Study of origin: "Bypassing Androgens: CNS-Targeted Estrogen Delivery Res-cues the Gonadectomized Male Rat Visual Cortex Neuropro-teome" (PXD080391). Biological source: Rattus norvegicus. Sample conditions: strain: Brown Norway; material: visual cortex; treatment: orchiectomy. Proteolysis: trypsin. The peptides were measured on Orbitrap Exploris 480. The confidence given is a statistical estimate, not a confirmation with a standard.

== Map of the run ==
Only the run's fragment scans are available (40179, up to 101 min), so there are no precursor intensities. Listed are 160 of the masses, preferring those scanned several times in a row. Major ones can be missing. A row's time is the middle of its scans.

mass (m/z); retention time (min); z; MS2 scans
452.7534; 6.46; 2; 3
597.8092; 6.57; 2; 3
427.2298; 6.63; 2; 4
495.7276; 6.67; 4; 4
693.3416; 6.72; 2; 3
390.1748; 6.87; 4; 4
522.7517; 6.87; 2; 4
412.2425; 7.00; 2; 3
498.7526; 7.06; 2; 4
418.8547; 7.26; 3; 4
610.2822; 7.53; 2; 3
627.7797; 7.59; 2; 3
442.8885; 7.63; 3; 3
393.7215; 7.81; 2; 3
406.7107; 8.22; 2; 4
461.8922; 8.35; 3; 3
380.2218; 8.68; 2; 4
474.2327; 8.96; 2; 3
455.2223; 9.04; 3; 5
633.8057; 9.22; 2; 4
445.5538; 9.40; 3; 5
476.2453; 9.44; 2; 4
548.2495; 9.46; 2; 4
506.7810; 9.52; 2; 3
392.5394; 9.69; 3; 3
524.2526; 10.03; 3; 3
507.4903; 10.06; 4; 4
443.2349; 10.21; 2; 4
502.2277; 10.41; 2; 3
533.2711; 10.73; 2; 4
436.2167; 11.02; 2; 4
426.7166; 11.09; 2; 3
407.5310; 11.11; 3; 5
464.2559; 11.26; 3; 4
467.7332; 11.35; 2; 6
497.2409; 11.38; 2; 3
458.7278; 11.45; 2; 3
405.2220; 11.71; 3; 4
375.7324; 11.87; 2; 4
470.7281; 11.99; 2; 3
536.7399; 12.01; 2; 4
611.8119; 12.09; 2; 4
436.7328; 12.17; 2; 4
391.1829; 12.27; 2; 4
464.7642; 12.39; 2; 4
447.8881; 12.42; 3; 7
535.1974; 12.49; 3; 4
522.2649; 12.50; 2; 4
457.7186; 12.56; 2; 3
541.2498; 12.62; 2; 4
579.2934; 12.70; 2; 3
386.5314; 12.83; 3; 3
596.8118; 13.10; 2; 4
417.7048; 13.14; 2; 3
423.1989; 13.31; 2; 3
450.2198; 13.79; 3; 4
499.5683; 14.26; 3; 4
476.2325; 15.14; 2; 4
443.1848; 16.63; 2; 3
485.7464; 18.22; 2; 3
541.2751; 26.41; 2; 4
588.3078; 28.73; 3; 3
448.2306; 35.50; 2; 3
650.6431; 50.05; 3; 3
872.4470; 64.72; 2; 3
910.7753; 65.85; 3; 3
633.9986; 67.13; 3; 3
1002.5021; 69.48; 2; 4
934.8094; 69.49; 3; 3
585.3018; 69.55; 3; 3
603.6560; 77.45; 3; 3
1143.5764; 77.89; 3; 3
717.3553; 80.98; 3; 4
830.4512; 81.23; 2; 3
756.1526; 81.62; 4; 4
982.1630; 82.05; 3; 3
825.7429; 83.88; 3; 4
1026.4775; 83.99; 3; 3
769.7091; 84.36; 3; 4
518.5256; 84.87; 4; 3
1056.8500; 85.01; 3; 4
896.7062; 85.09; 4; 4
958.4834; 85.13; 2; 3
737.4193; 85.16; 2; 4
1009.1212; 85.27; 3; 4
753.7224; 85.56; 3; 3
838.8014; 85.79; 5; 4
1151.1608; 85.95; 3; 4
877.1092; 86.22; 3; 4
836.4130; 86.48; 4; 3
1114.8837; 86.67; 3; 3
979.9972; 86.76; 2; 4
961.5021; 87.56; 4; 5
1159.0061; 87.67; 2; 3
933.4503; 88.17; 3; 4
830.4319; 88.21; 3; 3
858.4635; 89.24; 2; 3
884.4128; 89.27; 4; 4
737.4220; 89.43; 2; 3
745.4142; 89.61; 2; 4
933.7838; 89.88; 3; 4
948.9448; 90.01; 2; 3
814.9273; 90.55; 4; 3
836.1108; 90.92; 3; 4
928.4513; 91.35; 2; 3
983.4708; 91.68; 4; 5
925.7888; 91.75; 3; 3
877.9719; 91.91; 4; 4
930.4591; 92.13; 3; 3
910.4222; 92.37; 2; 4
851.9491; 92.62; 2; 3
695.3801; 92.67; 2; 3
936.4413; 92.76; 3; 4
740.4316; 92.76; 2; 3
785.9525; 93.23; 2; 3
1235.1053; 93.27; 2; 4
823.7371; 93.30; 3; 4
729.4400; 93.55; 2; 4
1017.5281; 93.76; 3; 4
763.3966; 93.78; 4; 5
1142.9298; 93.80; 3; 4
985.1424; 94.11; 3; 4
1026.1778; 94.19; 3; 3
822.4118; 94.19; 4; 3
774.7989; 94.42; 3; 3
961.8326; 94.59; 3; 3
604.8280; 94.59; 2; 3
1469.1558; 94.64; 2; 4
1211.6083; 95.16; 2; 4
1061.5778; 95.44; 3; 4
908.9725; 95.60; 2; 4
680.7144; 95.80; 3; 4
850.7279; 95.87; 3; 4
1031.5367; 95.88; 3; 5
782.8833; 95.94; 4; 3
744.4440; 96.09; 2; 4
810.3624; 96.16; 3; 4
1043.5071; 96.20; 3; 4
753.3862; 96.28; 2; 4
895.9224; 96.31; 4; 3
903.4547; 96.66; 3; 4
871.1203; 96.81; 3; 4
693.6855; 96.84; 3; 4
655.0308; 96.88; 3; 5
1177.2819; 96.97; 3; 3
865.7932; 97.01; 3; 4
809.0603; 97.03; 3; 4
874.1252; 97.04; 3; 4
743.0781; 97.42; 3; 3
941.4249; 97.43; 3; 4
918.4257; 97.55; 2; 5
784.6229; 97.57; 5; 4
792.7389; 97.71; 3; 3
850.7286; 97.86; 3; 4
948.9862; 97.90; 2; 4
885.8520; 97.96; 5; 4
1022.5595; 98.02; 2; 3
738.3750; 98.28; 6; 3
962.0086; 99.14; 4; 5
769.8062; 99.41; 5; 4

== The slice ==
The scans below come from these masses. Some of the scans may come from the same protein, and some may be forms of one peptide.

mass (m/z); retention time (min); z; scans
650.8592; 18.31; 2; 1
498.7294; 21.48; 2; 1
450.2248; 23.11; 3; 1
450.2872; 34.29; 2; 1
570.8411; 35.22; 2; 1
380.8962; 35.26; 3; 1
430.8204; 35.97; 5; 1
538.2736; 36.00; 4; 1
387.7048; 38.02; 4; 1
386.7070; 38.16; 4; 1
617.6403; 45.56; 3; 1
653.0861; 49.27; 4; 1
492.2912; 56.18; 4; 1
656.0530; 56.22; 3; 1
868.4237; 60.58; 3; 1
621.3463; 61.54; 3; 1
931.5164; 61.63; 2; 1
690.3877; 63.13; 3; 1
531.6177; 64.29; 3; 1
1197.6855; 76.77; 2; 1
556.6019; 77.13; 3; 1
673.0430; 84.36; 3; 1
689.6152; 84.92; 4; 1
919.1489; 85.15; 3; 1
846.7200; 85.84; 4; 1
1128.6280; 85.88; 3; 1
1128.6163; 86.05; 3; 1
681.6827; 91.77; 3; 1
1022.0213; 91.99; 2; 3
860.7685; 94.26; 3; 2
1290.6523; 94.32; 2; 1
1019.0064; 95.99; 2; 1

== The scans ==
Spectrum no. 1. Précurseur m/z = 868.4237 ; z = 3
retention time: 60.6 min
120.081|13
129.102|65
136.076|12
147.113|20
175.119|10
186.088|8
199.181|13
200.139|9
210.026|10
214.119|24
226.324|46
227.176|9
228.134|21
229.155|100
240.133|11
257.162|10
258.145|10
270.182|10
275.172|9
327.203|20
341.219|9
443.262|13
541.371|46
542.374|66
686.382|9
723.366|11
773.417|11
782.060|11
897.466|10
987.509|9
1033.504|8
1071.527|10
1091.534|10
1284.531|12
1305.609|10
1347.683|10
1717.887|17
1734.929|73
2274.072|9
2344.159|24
Putative peptide: VNLKSPSSEEVQGENAGREFDTPL
Est. probability: 0.90
Fragment annotation: 120.081 -> immonium F | 214.119 -> b2 | 229.155 -> y2 | 327.203 -> b3 | 443.262 -> internal-NLKS | 1071.527 -> b10 | 1305.609 -> y12 | 2274.072 -> b21

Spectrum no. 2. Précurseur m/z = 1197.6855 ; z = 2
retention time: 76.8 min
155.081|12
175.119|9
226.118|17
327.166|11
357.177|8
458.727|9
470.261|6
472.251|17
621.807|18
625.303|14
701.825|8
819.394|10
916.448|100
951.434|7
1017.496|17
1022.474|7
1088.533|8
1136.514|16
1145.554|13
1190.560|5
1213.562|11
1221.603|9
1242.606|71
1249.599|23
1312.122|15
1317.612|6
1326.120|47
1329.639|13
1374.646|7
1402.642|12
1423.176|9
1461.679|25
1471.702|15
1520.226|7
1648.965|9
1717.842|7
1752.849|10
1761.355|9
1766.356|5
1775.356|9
Putative peptide: LNEILYPPLKQEQVQVLIEK
Est. probability: 0.60
Fragment annotation: 357.177 -> b3 | 470.261 -> b4 | 1648.965 -> y14

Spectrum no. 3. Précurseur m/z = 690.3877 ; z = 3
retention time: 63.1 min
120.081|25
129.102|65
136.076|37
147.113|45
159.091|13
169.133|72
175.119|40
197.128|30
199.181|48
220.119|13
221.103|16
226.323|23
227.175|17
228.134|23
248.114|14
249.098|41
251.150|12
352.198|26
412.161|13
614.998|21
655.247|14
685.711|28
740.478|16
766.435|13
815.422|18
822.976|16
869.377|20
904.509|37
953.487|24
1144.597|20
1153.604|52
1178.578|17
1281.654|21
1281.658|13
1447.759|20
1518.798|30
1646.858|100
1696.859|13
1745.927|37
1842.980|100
Putative peptide: ILPVQAIRPGYHYIC(cam)LR
Est. probability: 0.90
Fragment annotation: 136.076 -> immonium Y | 175.119 -> y1 | 199.181 -> a2 | 227.175 -> b2 | 614.998 -> y15³⁺ | 815.422 -> y13-NH3²⁺ | 1178.578 -> y9 | 1447.759 -> y11 | 1518.798 -> y12 | 1646.858 -> y13 | 1745.927 -> y14 | 1842.980 -> y15
Further peaks fit a co-eluting peptide: TLHWDTDPSALQLHSDSDLGRGPIK (4+), giving 147.113 -> y1 | 352.198 -> b3 | 740.478 -> y7 | 869.377 -> b7 | 1144.597 -> y11 | 1281.654 -> y12

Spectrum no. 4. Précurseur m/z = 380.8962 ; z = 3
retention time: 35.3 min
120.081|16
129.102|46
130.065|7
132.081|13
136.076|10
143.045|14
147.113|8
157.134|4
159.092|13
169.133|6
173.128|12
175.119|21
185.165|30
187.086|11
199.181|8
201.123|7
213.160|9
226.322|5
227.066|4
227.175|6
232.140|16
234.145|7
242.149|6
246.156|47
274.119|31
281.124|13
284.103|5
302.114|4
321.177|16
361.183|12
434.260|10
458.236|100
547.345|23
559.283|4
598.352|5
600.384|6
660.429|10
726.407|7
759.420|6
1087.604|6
Putative peptide: LKLQVTPEGR
Est. probability: 0.99
Fragment annotation: 169.133 -> b3-H2O²⁺ | 175.119 -> y1 | 232.140 -> y2 | 361.183 -> y3 | 458.236 -> y4 | 559.283 -> y5

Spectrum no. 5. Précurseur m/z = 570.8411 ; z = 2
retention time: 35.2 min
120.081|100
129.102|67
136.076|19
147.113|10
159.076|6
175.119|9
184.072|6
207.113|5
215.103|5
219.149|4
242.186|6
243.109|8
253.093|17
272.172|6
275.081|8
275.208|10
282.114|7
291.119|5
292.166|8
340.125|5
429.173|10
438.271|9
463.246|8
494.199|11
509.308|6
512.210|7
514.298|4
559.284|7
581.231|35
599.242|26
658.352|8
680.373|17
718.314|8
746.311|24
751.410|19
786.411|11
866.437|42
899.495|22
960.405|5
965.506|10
Putative peptide: LKLQVTPEGR
Est. probability: 0.90
Fragment annotation: 175.119 -> y1 | 242.186 -> b2 | 514.298 -> y9²⁺ | 559.284 -> y5 | 658.352 -> y6 | 786.411 -> y7 | 899.495 -> y8

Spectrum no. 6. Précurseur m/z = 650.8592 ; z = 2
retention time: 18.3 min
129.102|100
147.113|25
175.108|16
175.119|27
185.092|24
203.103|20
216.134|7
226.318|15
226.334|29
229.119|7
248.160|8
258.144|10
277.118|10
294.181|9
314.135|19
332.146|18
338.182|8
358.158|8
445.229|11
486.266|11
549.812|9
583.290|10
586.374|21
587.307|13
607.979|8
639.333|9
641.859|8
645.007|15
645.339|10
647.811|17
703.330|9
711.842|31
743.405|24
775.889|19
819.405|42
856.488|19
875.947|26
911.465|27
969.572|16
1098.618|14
Putative peptide: TTELIKEHTTK
Est. probability: 0.99
Fragment annotation: 129.102 -> y1-H2O | 147.113 -> y1 | 175.108 -> a2 | 185.092 -> b2-H2O | 203.103 -> b2 | 248.160 -> y2 | 314.135 -> b3-H2O | 332.146 -> b3 | 445.229 -> b4 | 486.266 -> y4 | 549.812 -> y9²⁺ | 641.859 -> precursor-H2O²⁺ | 743.405 -> y6 | 856.488 -> y7 | 969.572 -> y8 | 1098.618 -> y9

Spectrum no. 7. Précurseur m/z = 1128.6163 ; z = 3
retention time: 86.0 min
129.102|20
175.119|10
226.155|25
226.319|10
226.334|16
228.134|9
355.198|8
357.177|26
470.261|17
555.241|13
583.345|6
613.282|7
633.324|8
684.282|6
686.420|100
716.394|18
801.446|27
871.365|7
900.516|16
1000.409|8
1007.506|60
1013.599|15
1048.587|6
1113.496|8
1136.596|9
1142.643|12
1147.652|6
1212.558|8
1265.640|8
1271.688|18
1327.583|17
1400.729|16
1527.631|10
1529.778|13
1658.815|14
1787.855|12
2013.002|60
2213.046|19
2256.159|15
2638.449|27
Putative peptide: LNEILYPPLKQEQVQVLIEKYEPNSSLAK
Est. probability: 0.90
Fragment annotation: 129.102 -> y1-H2O | 228.134 -> b2 | 357.177 -> b3 | 470.261 -> b4 | 583.345 -> b5 | 633.324 -> y11²⁺ | 716.394 -> y7 | 1136.596 -> y10 | 1265.640 -> y11 | 2638.449 -> y23

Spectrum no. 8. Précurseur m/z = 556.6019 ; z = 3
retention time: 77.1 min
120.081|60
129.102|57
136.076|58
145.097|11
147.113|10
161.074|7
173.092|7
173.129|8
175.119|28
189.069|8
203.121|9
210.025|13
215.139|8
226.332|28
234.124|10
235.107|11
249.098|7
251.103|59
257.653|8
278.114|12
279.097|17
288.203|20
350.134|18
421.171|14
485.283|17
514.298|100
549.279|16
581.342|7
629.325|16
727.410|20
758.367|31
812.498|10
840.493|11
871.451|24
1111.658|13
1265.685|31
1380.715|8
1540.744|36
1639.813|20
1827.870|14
Putative peptide: DYAAYNVLEDPELR
Est. probability: 0.99
Fragment annotation: 136.076 -> immonium Y | 175.119 -> y1 | 235.107 -> internal-YA | 251.103 -> a2 | 257.653 -> y4²⁺ | 278.114 -> internal-YN | 279.097 -> b2 | 288.203 -> y2 | 350.134 -> b3 | 421.171 -> b4 | 514.298 -> y4 | 629.325 -> y5 | 758.367 -> y6 | 871.451 -> y7
Further peaks fit a co-eluting peptide: ERVLTQLLGMVC(cam)DVRPQVHPNYR (5+), giving 549.279 -> y4 | 727.410 -> b6 | 840.493 -> b7 | 1265.685 -> y10 | 1380.715 -> y11 | 1540.744 -> y12 | 1639.813 -> y13 | 1827.870 -> y15

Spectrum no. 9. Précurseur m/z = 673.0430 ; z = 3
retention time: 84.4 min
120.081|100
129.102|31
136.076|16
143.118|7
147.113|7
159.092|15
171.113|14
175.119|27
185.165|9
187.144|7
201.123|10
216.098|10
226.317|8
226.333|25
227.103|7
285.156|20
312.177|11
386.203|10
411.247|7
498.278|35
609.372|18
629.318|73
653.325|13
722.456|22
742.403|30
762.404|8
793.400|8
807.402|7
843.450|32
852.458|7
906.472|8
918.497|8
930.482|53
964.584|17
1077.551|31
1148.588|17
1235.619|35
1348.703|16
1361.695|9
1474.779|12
Putative peptide: RLPLEILEFVQEAM(ox)KGK
Est. probability: 0.90
Fragment annotation: 120.081 -> immonium F | 129.102 -> y1-H2O | 147.113 -> y1 | 175.119 -> b3-H2O²⁺ | 609.372 -> b5 | 722.456 -> b6 | 807.402 -> y7 | 843.450 -> b14²⁺ | 906.472 -> y8 | 964.584 -> b8
Further peaks fit a co-eluting peptide: LGNTQGVISAFSTIMSVHR (3+), giving 171.113 -> b2 | 285.156 -> b3 | 312.177 -> y2 | 386.203 -> b4 | 411.247 -> y3 | 498.278 -> y4 | 629.318 -> y5 | 742.403 -> y6 | 930.482 -> y8 | 1077.551 -> y9 | 1148.588 -> y10 | 1235.619 -> y11 | 1348.703 -> y12

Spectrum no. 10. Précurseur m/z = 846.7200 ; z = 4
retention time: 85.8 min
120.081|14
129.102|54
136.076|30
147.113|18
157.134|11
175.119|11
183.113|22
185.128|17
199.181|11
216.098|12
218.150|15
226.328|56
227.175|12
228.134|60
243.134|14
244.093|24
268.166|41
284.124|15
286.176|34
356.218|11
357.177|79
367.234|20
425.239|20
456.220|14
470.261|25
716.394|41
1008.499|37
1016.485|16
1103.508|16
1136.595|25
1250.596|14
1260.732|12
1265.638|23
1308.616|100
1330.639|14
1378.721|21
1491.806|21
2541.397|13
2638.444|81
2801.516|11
Same neutral mass as scan 7, at another charge and at about the same time. The peaks in common include scan 7's b2, b3, b4, y7, y10, y11 and y23.
Putative peptide: LNEILYPPLKQEQVQVLIEKYEPNSSLAK
Est. probability: 0.99
Fragment annotation: 129.102 -> y1-H2O | 136.076 -> immonium Y | 147.113 -> y1 | 157.134 -> internal-LA-CO | 185.128 -> internal-LA | 199.181 -> internal-IL-CO | 216.098 -> internal-NE-CO | 218.150 -> y2 | 227.175 -> internal-IL | 228.134 -> b2 | 243.134 -> internal-EI | 244.093 -> internal-NE | 356.218 -> internal-EIL | 357.177 -> b3 | 470.261 -> b4 | 716.394 -> y7 | 1008.499 -> y9 | 1136.595 -> y10 | 1265.638 -> y11 | 1378.721 -> y12 | 1491.806 -> y13 | 2541.397 -> y22 | 2638.444 -> y23 | 2801.516 -> y24

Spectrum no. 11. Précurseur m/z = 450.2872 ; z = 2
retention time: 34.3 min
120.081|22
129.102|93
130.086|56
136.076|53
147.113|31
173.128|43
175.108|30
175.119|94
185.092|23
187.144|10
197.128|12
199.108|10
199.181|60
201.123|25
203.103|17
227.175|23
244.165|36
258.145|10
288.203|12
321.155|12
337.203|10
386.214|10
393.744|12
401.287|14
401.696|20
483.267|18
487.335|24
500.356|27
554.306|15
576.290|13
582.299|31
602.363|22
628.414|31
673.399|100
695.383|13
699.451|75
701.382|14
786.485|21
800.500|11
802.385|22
Putative peptide: LLADLAKR
Est. probability: 0.98
Fragment annotation: 175.119 -> y1 | 199.181 -> a2 | 227.175 -> b2 | 337.203 -> y6²⁺ | 393.744 -> y7²⁺ | 487.335 -> y4 | 602.363 -> y5 | 673.399 -> y6 | 786.485 -> y7
Further peaks fit a co-eluting peptide: TTAQVLIR (2+), giving 203.103 -> b2 | 288.203 -> y2 | 401.287 -> y3 | 500.356 -> y4 | 628.414 -> y5 | 699.451 -> y6 | 800.500 -> y7

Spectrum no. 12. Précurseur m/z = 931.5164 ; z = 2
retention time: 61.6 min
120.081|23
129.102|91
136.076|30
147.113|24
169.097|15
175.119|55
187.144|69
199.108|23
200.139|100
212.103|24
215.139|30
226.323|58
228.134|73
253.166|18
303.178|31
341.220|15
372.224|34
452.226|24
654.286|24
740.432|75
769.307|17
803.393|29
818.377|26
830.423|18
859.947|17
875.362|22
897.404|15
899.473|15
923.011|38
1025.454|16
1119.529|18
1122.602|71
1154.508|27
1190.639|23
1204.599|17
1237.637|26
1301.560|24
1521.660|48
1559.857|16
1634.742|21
Putative peptide: LRELLDVGNIGHLEQR
Est. probability: 0.90
Fragment annotation: 175.119 -> y1 | 253.166 -> b2-NH3 | 303.178 -> y2 | 740.432 -> b6 | 923.011 -> precursor-NH3²⁺ | 1122.602 -> y10 | 1237.637 -> y11 | 1559.857 -> b14

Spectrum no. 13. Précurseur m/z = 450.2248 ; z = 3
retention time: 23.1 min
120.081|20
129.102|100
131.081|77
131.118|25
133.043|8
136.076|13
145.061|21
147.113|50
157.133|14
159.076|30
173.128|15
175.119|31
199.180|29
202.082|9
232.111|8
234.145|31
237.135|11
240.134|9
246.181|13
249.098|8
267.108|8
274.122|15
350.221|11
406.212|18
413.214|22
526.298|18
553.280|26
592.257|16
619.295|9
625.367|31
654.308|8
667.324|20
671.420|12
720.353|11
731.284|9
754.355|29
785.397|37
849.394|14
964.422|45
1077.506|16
Putative peptide: SALIDEKDQDSK
Est. probability: 0.99
Fragment annotation: 129.102 -> y1-H2O | 131.081 -> a2 | 147.113 -> y1 | 159.076 -> b2 | 234.145 -> y2 | 592.257 -> y5 | 720.353 -> y6 | 849.394 -> y7 | 964.422 -> y8 | 1077.506 -> y9
Further peaks fit a co-eluting peptide: GSSNFC(cam)VK (2+), giving 145.061 -> b2 | 246.181 -> y2 | 406.212 -> y3 | 553.280 -> y4 | 667.324 -> y5 | 754.355 -> y6

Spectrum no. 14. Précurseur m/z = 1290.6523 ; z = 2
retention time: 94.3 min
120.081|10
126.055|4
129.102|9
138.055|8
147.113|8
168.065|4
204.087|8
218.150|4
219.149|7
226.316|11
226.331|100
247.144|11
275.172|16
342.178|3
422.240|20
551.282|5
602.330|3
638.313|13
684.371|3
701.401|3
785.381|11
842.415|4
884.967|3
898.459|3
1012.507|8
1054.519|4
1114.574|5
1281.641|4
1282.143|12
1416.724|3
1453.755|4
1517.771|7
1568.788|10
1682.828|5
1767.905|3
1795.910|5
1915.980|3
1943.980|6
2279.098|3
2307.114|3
Putative peptide: VFLNNLC(cam)PRPEIDNIFSEFGAK
Est. probability: 0.99
Fragment annotation: 120.081 -> immonium F | 129.102 -> y1-H2O | 147.113 -> y1 | 218.150 -> y2 | 219.149 -> a2 | 247.144 -> b2 | 275.172 -> y3 | 342.178 -> internal-LNN | 422.240 -> y4 | 551.282 -> y5 | 638.313 -> y6 | 684.371 -> b6-NH3 | 701.401 -> b6 | 785.381 -> y7 | 898.459 -> y8 | 1012.507 -> y9 | 1114.574 -> b9 | 1281.641 -> precursor-H2O²⁺ | 1282.143 -> precursor-NH3²⁺ | 1453.755 -> b12 | 1568.788 -> b13 | 1682.828 -> b14 | 1795.910 -> b15

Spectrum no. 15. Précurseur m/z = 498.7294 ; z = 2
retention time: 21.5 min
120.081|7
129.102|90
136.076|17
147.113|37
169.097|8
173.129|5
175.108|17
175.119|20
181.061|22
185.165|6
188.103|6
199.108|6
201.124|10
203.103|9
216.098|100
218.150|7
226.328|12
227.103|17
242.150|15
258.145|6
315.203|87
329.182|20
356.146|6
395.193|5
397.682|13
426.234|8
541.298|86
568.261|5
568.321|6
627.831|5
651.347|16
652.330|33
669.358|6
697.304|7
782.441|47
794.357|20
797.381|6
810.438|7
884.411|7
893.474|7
Putative peptide: TTPEEYEK
Est. probability: 0.99
Fragment annotation: 129.102 -> y1-H2O | 136.076 -> immonium Y | 147.113 -> y1 | 175.108 -> a2 | 203.103 -> b2 | 258.145 -> y2-H2O | 397.682 -> y6²⁺ | 568.261 -> y4 | 697.304 -> y5 | 794.357 -> y6

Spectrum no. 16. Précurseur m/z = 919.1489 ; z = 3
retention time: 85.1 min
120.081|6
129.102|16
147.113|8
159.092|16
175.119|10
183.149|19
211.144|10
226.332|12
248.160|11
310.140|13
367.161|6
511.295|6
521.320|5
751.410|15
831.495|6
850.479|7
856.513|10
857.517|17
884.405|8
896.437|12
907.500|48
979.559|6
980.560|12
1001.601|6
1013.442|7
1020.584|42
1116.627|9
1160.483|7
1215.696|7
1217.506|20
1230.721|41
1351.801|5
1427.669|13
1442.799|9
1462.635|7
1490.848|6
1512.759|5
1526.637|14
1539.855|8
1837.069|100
Putative peptide: RPDKHFDPFTEGIVDGIVANTLSVK
Est. probability: 0.90
Fragment annotation: 120.081 -> immonium F | 129.102 -> y1-H2O | 147.113 -> y1 | 831.495 -> y8 | 896.437 -> b7 | 1001.601 -> y10 | 1116.627 -> y11 | 1215.696 -> y12 | 1427.669 -> b12

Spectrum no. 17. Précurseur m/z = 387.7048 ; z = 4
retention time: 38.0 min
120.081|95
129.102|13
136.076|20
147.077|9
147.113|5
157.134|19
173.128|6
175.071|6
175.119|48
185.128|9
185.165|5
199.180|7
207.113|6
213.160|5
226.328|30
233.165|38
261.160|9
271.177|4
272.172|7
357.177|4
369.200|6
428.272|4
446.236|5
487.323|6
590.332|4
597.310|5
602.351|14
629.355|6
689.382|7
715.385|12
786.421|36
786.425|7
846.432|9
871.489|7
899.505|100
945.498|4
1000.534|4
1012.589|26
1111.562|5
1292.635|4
Putative peptide: IAAYEEGGKFIGHR
Est. probability: 0.99
Fragment annotation: 120.081 -> immonium F | 136.076 -> immonium Y | 157.134 -> a2 | 175.119 -> y1 | 185.128 -> b2 | 369.200 -> y3 | 629.355 -> y5 | 871.489 -> y8 | 1000.534 -> y9 | 1111.562 -> y10-H2O | 1292.635 -> y11

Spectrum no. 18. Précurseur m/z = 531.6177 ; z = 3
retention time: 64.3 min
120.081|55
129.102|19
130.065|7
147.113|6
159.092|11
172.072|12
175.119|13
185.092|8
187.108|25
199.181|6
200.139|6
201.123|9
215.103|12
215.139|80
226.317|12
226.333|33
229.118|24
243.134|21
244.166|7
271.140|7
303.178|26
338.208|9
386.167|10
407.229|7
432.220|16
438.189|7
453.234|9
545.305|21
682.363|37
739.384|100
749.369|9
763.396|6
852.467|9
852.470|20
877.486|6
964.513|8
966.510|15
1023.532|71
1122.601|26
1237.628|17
Against scan 12, this peptide measures about 269.19 Da lighter. Recurring here: that scan's y1, y2, y10 and y11.
Putative peptide: ELLDVGNIGHLEQR
Est. probability: 0.99
Fragment annotation: 172.072 -> internal-GN | 175.119 -> y1 | 187.108 -> internal-DV-CO | 201.123 -> internal-LD-CO | 215.103 -> internal-DV | 215.139 -> a2 | 229.118 -> internal-LD | 243.134 -> b2 | 271.140 -> internal-VGN | 303.178 -> y2 | 338.208 -> b3-H2O | 386.167 -> internal-DVGN | 432.220 -> y3 | 453.234 -> b4-H2O | 545.305 -> y4 | 682.363 -> y5 | 739.384 -> y6 | 852.470 -> y7 | 966.510 -> y8 | 1023.532 -> y9 | 1122.601 -> y10 | 1237.628 -> y11

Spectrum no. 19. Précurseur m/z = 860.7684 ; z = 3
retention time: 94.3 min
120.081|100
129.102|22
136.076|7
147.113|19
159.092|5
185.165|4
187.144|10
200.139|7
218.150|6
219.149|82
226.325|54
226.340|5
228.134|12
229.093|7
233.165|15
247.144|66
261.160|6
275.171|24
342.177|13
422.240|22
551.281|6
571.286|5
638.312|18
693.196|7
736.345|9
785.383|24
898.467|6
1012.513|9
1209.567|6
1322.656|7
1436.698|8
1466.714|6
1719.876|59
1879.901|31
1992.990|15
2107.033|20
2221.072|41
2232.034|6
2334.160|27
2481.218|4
Same neutral mass as scan 14, in a different charge state and at about the same time. Recurring here: that scan's y2, y3, y4, y5, y6, y7, y8 and y9.
Putative peptide: VFLNNLC(cam)PRPEIDNIFSEFGAK
Est. probability: 0.99
Fragment annotation: 120.081 -> immonium F | 129.102 -> y1-H2O | 147.113 -> y1 | 200.139 -> y2-H2O | 218.150 -> y2 | 219.149 -> a2 | 228.134 -> internal-LN | 229.093 -> internal-NN | 233.165 -> internal-FL-CO | 247.144 -> b2 | 261.160 -> internal-FL | 275.171 -> y3 | 342.177 -> internal-LNN | 422.240 -> y4 | 551.281 -> y5 | 571.286 -> b5-NH3 | 638.312 -> y6 | 785.383 -> y7 | 898.467 -> y8 | 1012.513 -> y9 | 1322.656 -> b11-H2O | 1466.714 -> y13 | 1719.876 -> y15 | 1879.901 -> y16 | 1992.990 -> y17 | 2107.033 -> y18 | 2221.072 -> y19 | 2334.160 -> y20 | 2481.218 -> y21

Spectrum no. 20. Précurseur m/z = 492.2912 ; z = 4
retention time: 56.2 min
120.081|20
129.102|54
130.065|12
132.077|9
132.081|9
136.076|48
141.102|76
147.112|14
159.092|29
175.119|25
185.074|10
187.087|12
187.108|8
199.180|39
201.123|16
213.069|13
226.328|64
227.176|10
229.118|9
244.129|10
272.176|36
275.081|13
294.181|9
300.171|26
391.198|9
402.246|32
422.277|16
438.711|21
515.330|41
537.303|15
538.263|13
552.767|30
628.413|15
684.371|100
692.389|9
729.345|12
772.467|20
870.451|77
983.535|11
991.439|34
Putative peptide: LIDLKDKQQQQLLNLR
Est. probability: 0.90
Fragment annotation: 175.119 -> y1 | 199.180 -> a2 | 227.176 -> b2 | 402.246 -> y3 | 515.330 -> y4 | 628.413 -> y5 | 692.389 -> y11²⁺
Further peaks fit a co-eluting peptide: IWFDKFK (2+), giving 147.112 -> y1 | 294.181 -> y2 | 300.171 -> b2 | 422.277 -> y3 | 537.303 -> y4 | 684.371 -> y5 | 870.451 -> y6

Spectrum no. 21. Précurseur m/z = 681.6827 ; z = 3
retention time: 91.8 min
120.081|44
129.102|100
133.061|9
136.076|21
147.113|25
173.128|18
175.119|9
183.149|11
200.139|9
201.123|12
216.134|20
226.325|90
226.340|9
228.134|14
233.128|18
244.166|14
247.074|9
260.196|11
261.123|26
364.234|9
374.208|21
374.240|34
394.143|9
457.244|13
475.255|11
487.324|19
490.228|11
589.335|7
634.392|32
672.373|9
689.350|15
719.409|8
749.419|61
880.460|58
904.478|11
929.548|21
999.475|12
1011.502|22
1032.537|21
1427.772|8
Putative peptide: SKPYLTVDQMMDFINLK
Est. probability: 0.99
Fragment annotation: 120.081 -> immonium F | 129.102 -> y1-H2O | 136.076 -> immonium Y | 147.113 -> y1 | 173.128 -> internal-TV-CO | 200.139 -> internal-IN-CO | 201.123 -> internal-TV | 216.134 -> b2 | 228.134 -> internal-IN | 233.128 -> internal-PY-CO | 244.166 -> y4²⁺ | 247.074 -> internal-MD | 260.196 -> y2 | 261.123 -> internal-PY | 374.208 -> internal-PYL | 374.240 -> y3 | 394.143 -> internal-MDF | 475.255 -> internal-PYLT | 487.324 -> y4 | 490.228 -> internal-DFIN | 589.335 -> b5 | 634.392 -> y5 | 672.373 -> b6-H2O | 689.350 -> internal-PYLTVD | 749.419 -> y6 | 880.460 -> y7 | 904.478 -> b8 | 1011.502 -> y8 | 1032.537 -> b9

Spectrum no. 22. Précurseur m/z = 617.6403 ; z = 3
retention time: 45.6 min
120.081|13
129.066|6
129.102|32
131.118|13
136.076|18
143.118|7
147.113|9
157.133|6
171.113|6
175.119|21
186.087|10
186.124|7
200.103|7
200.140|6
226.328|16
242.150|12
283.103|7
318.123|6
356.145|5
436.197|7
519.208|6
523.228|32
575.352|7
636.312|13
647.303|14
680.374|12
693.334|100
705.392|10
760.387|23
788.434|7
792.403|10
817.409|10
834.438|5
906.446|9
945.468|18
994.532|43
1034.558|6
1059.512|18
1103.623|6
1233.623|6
Putative peptide: KPEEYIGQNVGLSTC(cam)R
Est. probability: 0.99
Fragment annotation: 136.076 -> immonium Y | 143.118 -> internal-IG-CO | 171.113 -> internal-IG | 175.119 -> y1 | 186.087 -> internal-GQ | 318.123 -> y2-NH3 | 356.145 -> internal-PEE | 436.197 -> y3 | 519.208 -> internal-PEEY | 523.228 -> y4 | 636.312 -> y5 | 647.303 -> b5 | 693.334 -> y6 | 760.387 -> b6 | 792.403 -> y7 | 817.409 -> b7 | 906.446 -> y8 | 945.468 -> b8 | 1059.512 -> b9

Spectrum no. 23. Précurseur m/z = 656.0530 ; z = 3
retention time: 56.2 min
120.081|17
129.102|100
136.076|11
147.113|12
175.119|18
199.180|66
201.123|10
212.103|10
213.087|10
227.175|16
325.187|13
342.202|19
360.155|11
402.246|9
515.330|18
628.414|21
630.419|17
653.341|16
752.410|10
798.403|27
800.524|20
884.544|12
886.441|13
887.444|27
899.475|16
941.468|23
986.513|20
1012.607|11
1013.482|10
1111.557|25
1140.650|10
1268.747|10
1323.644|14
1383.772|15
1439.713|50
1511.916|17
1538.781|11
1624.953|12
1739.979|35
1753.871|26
The same neutral mass as scan 20, in a different charge state and at about the same time. Recurring here: that scan's b2, y1, y3, y4 and y5.
Putative peptide: LIDLKDKQQQQLLNLR
Est. probability: 0.99
Fragment annotation: 175.119 -> y1 | 199.180 -> a2 | 227.175 -> b2 | 342.202 -> b3 | 402.246 -> y3 | 515.330 -> y4 | 628.414 -> y5 | 1140.650 -> y9 | 1268.747 -> y10 | 1383.772 -> y11 | 1624.953 -> y13 | 1739.979 -> y14
Further peaks fit a co-eluting peptide: IVSRPEELREDDVGTGAGLLEIKK (4+), giving 147.113 -> y1 | 630.419 -> y5 | 800.524 -> y7 | 1439.713 -> b12 | 1538.781 -> b13 | 1753.871 -> b16

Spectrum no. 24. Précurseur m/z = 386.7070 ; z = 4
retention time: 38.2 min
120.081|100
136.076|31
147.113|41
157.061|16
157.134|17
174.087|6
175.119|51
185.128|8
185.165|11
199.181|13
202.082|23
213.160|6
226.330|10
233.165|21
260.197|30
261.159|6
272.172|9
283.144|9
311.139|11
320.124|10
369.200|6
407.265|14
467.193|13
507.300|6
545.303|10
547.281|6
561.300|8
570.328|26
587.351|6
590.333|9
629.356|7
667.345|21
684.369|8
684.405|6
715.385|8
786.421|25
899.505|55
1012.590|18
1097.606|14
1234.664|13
Putative peptide: IAVMEEGGKFIGHR
Est. probability: 0.90
Fragment annotation: 120.081 -> immonium F | 157.134 -> a2 | 175.119 -> y1 | 185.128 -> b2 | 369.200 -> y3 | 629.356 -> y5

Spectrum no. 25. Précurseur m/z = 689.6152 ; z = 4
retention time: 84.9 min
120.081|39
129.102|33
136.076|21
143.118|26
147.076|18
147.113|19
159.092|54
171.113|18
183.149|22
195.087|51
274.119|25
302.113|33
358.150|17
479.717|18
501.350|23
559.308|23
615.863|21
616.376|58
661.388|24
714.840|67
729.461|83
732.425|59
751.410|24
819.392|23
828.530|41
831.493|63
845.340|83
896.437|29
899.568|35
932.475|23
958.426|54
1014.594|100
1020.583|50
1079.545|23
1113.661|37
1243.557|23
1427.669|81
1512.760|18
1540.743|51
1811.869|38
The same neutral mass as scan 16, at another charge and at about the same time. Shared peaks include that scan's b7, b12, y1 and y8.
Putative peptide: RPDKHFDPFTEGIVDGIVANTLSVK
Est. probability: 0.90
Fragment annotation: 120.081 -> immonium F | 129.102 -> y1-H2O | 147.113 -> y1 | 661.388 -> y6 | 732.425 -> y7 | 831.493 -> y8 | 896.437 -> b7 | 1427.669 -> b12 | 1512.760 -> a13 | 1540.743 -> b13 | 1811.869 -> b16

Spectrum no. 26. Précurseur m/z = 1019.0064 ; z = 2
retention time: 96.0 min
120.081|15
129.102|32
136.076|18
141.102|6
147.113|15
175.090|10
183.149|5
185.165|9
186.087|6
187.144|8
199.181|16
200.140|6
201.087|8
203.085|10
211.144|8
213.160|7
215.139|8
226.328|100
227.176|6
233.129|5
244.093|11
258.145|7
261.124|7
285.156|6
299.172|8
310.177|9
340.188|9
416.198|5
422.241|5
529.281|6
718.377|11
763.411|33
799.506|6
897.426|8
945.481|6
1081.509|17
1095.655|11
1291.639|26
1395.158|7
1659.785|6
Putative peptide: YPLESGVPLPSPMDLMYK
Est. probability: 0.90
Fragment annotation: 129.102 -> y1-H2O | 136.076 -> immonium Y | 147.113 -> y1 | 233.129 -> a2 | 261.124 -> b2 | 310.177 -> y2 | 340.188 -> internal-PLE | 897.426 -> y7 | 1081.509 -> y9 | 1291.639 -> y11

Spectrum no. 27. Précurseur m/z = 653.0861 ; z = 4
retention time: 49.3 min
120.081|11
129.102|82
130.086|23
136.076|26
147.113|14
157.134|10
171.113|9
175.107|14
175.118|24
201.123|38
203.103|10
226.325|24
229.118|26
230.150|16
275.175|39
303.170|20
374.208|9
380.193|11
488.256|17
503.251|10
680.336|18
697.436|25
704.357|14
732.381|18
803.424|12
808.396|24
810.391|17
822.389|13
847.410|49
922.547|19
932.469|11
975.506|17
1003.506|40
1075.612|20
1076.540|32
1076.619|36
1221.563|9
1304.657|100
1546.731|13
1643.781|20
Putative peptide: TTELIKEHTTKYNEIQNDYLR
Est. probability: 0.60
Fragment annotation: 136.076 -> immonium Y | 175.107 -> a2 | 175.118 -> y1 | 203.103 -> b2 | 680.336 -> y5 | 808.396 -> y6

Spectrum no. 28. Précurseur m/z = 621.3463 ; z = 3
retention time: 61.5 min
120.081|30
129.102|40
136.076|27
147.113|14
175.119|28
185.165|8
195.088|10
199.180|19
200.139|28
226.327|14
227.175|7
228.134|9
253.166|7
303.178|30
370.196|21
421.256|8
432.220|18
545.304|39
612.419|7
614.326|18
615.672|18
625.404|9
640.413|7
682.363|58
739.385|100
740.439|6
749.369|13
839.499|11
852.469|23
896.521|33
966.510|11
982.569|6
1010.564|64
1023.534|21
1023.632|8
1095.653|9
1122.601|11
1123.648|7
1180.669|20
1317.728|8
Same neutral mass as scan 12, at another charge and at about the same time. Recurring here: that scan's y1, y2 and y10.
Putative peptide: LRELLDVGNIGHLEQR
Est. probability: 0.99
Fragment annotation: 175.119 -> y1 | 195.088 -> internal-GH | 199.180 -> internal-LL-CO | 200.139 -> internal-NI-CO | 227.175 -> internal-LL | 228.134 -> internal-NI | 253.166 -> b2-NH3 | 303.178 -> y2 | 370.196 -> y6²⁺ | 421.256 -> internal-IGHL | 432.220 -> y3 | 545.304 -> y4 | 615.672 -> precursor-NH3³⁺ | 625.404 -> b5 | 682.363 -> y5 | 739.385 -> y6 | 839.499 -> b7 | 852.469 -> y7 | 896.521 -> b8 | 966.510 -> y8 | 982.569 -> a9 | 1010.564 -> b9 | 1023.534 -> y9 | 1095.653 -> a10 | 1122.601 -> y10 | 1123.648 -> b10 | 1180.669 -> b11 | 1317.728 -> b12

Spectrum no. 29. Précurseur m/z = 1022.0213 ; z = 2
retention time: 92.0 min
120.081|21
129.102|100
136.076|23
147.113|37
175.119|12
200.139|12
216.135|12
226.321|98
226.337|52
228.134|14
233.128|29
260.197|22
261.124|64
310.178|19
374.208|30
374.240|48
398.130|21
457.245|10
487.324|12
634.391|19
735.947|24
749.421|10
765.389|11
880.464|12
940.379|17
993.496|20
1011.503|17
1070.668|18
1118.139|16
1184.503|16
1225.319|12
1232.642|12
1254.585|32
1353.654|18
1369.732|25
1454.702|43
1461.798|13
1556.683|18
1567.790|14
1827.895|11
The same neutral mass as scan 21, at another charge and at about the same time. Recurring here: that scan's y1, y2, y3, y4, y5, y6, y7 and y8.
Putative peptide: SKPYLTVDQMMDFINLK
Est. probability: 0.99
Fragment annotation: 120.081 -> immonium F | 129.102 -> y1-H2O | 136.076 -> immonium Y | 147.113 -> y1 | 216.135 -> b2 | 260.197 -> y2 | 374.208 -> internal-PYL | 374.240 -> y3 | 487.324 -> y4 | 634.391 -> y5 | 749.421 -> y6 | 880.464 -> y7 | 993.496 -> y8-H2O | 1011.503 -> y8 | 1254.585 -> y10 | 1353.654 -> y11 | 1454.702 -> y12 | 1567.790 -> y13 | 1827.895 -> y15

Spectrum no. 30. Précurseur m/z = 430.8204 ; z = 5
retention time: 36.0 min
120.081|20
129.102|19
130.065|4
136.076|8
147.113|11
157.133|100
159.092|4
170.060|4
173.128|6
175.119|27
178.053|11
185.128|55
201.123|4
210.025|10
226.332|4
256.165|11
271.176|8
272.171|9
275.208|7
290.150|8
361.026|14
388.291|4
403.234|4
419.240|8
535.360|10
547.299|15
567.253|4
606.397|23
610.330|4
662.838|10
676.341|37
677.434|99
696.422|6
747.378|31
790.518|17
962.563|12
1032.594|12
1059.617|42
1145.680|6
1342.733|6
Putative peptide: NNWQGAHPADPGNRPHLIR
Est. probability: 0.60
Fragment annotation: 159.092 -> immonium W | 175.119 -> y1 | 271.176 -> y2-NH3 | 962.563 -> y8 | 1059.617 -> y9 | 1342.733 -> y12
Further peaks fit a co-eluting peptide: ALAAFLKK (2+), giving 147.113 -> y1 | 185.128 -> b2 | 256.165 -> b3 | 275.208 -> y2 | 388.291 -> y3 | 535.360 -> y4 | 606.397 -> y5 | 677.434 -> y6 | 790.518 -> y7

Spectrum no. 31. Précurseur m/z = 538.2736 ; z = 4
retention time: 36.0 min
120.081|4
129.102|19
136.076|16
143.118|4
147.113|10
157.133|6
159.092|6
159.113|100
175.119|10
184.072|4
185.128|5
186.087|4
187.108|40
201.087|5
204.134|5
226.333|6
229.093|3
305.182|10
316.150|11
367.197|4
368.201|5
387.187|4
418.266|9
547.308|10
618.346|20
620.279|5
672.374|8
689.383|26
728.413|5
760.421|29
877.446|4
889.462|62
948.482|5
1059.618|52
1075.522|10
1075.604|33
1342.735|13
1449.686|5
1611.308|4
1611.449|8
Putative peptide: NNWQGAHPADPGNRPHLIR
Est. probability: 0.60
Fragment annotation: 159.092 -> immonium W | 175.119 -> y1 | 229.093 -> b2 | 1059.618 -> y9 | 1342.735 -> y12
Further peaks fit a co-eluting peptide: SVEAAAELSAK (2+), giving 147.113 -> y1 | 187.108 -> b2 | 305.182 -> y3 | 316.150 -> b3 | 387.187 -> b4 | 418.266 -> y4 | 547.308 -> y5 | 618.346 -> y6 | 689.383 -> y7 | 760.421 -> y8 | 889.462 -> y9

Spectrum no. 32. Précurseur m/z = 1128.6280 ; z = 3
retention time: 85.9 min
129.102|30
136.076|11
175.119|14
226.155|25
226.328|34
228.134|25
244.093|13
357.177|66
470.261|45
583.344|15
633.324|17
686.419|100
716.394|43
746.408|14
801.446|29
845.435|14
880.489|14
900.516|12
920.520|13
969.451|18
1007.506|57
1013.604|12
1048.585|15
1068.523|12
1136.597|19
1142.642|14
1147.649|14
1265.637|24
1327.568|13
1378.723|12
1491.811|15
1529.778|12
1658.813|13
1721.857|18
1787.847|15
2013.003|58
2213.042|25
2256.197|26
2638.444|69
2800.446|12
Same neutral mass as scan 10, at another charge and at about the same time. The peaks in common include scan 10's b3, b4, y7, y10, y11, y12, y13 and y23.
Putative peptide: LNEILYPPLKQEQVQVLIEKYEPNSSLAK
Est. probability: 0.90
Fragment annotation: 129.102 -> y1-H2O | 136.076 -> immonium Y | 228.134 -> b2 | 357.177 -> b3 | 470.261 -> b4 | 583.344 -> b5 | 633.324 -> y11²⁺ | 716.394 -> y7 | 746.408 -> b6 | 845.435 -> y8 | 1136.597 -> y10 | 1265.637 -> y11 | 1378.723 -> y12 | 1491.811 -> y13 | 2638.444 -> y23

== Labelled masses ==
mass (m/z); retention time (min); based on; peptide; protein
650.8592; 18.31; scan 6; TTELIKEHTTK; Plcb1
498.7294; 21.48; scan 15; TTPEEYEK; Nmral1
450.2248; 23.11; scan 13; SALIDEKDQDSK; Glrx5
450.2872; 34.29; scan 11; LLADLAKR; Nmral1
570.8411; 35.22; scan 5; LKLQVTPEGR; Plcb1
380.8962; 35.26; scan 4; LKLQVTPEGR; Plcb1
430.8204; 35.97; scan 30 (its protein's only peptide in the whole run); NNWQGAHPADPGNRPHLIR (uncertain); Mbp, if the peptide is right (rests on one peptide)
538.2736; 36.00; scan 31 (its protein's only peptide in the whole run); NNWQGAHPADPGNRPHLIR (uncertain); Mbp, if the peptide is right (rests on one peptide)
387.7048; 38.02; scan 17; IAAYEEGGKFIGHR; Plcb1
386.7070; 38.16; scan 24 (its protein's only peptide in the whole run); IAVMEEGGKFIGHR; Plcb2 (rests on one peptide)
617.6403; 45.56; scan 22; KPEEYIGQNVGLSTC(cam)R; Nmral1
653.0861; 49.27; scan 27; TTELIKEHTTKYNEIQNDYLR (uncertain); Plcb1, if the peptide is right
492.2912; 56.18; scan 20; LIDLKDKQQQQLLNLR; Plcb1
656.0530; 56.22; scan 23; LIDLKDKQQQQLLNLR; Plcb1
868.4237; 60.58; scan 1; VNLKSPSSEEVQGENAGREFDTPL; Plcb1
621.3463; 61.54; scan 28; LRELLDVGNIGHLEQR; Plcb1
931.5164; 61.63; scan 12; LRELLDVGNIGHLEQR; Plcb1
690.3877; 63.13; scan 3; ILPVQAIRPGYHYIC(cam)LR; Plcb1
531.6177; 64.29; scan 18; ELLDVGNIGHLEQR; Plcb1
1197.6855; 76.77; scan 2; LNEILYPPLKQEQVQVLIEK (uncertain); Plcb1, if the peptide is right
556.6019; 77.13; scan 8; DYAAYNVLEDPELR; Glrx5
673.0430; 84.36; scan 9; RLPLEILEFVQEAM(ox)KGK; Plcb1
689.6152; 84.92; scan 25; RPDKHFDPFTEGIVDGIVANTLSVK; Plcb1
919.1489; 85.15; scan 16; RPDKHFDPFTEGIVDGIVANTLSVK; Plcb1
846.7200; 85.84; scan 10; LNEILYPPLKQEQVQVLIEKYEPNSSLAK; Plcb1
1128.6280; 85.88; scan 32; LNEILYPPLKQEQVQVLIEKYEPNSSLAK; Plcb1
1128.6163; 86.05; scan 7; LNEILYPPLKQEQVQVLIEKYEPNSSLAK; Plcb1
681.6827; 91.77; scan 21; SKPYLTVDQMMDFINLK; Plcb1
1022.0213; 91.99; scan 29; SKPYLTVDQMMDFINLK; Plcb1
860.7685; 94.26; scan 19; VFLNNLC(cam)PRPEIDNIFSEFGAK; Plcb1
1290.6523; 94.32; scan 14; VFLNNLC(cam)PRPEIDNIFSEFGAK; Plcb1
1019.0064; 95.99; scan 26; YPLESGVPLPSPMDLMYK; Plcb1

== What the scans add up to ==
- Scans 1, 3, 4, 5, 6, 7, 9, 10, 12, 14, 16, 17, 18, 19, 20, 21, 23, 25, 26, 28, 29 and 32: 14 peptides of 1-phosphatidylinositol 4,5-bisphosphate phosphodiesterase beta-1 (Plcb1, P10687). These scans cover residues 86-101, 159-168, 214-252, 258-286, 444-461, 657-681, 747-777, 941-951, 1005-1020, 1156-1172 and 1193-1216 of its 1216 residues. Scans 2 and 27 may belong here too.
- Scans 8 and 13: 2 peptides of Glutaredoxin-related protein 5, mitochondrial (Glrx5, D4ADD7). These scans cover residues 142-155 and 203-214 of its 214 residues.
- Scans 11, 15 and 22: 3 peptides of NmrA-like family domain-containing protein 1 (Fragments) (Nmral1, P86172). These scans cover residues 39-46 and 80-103 of its 150 residues.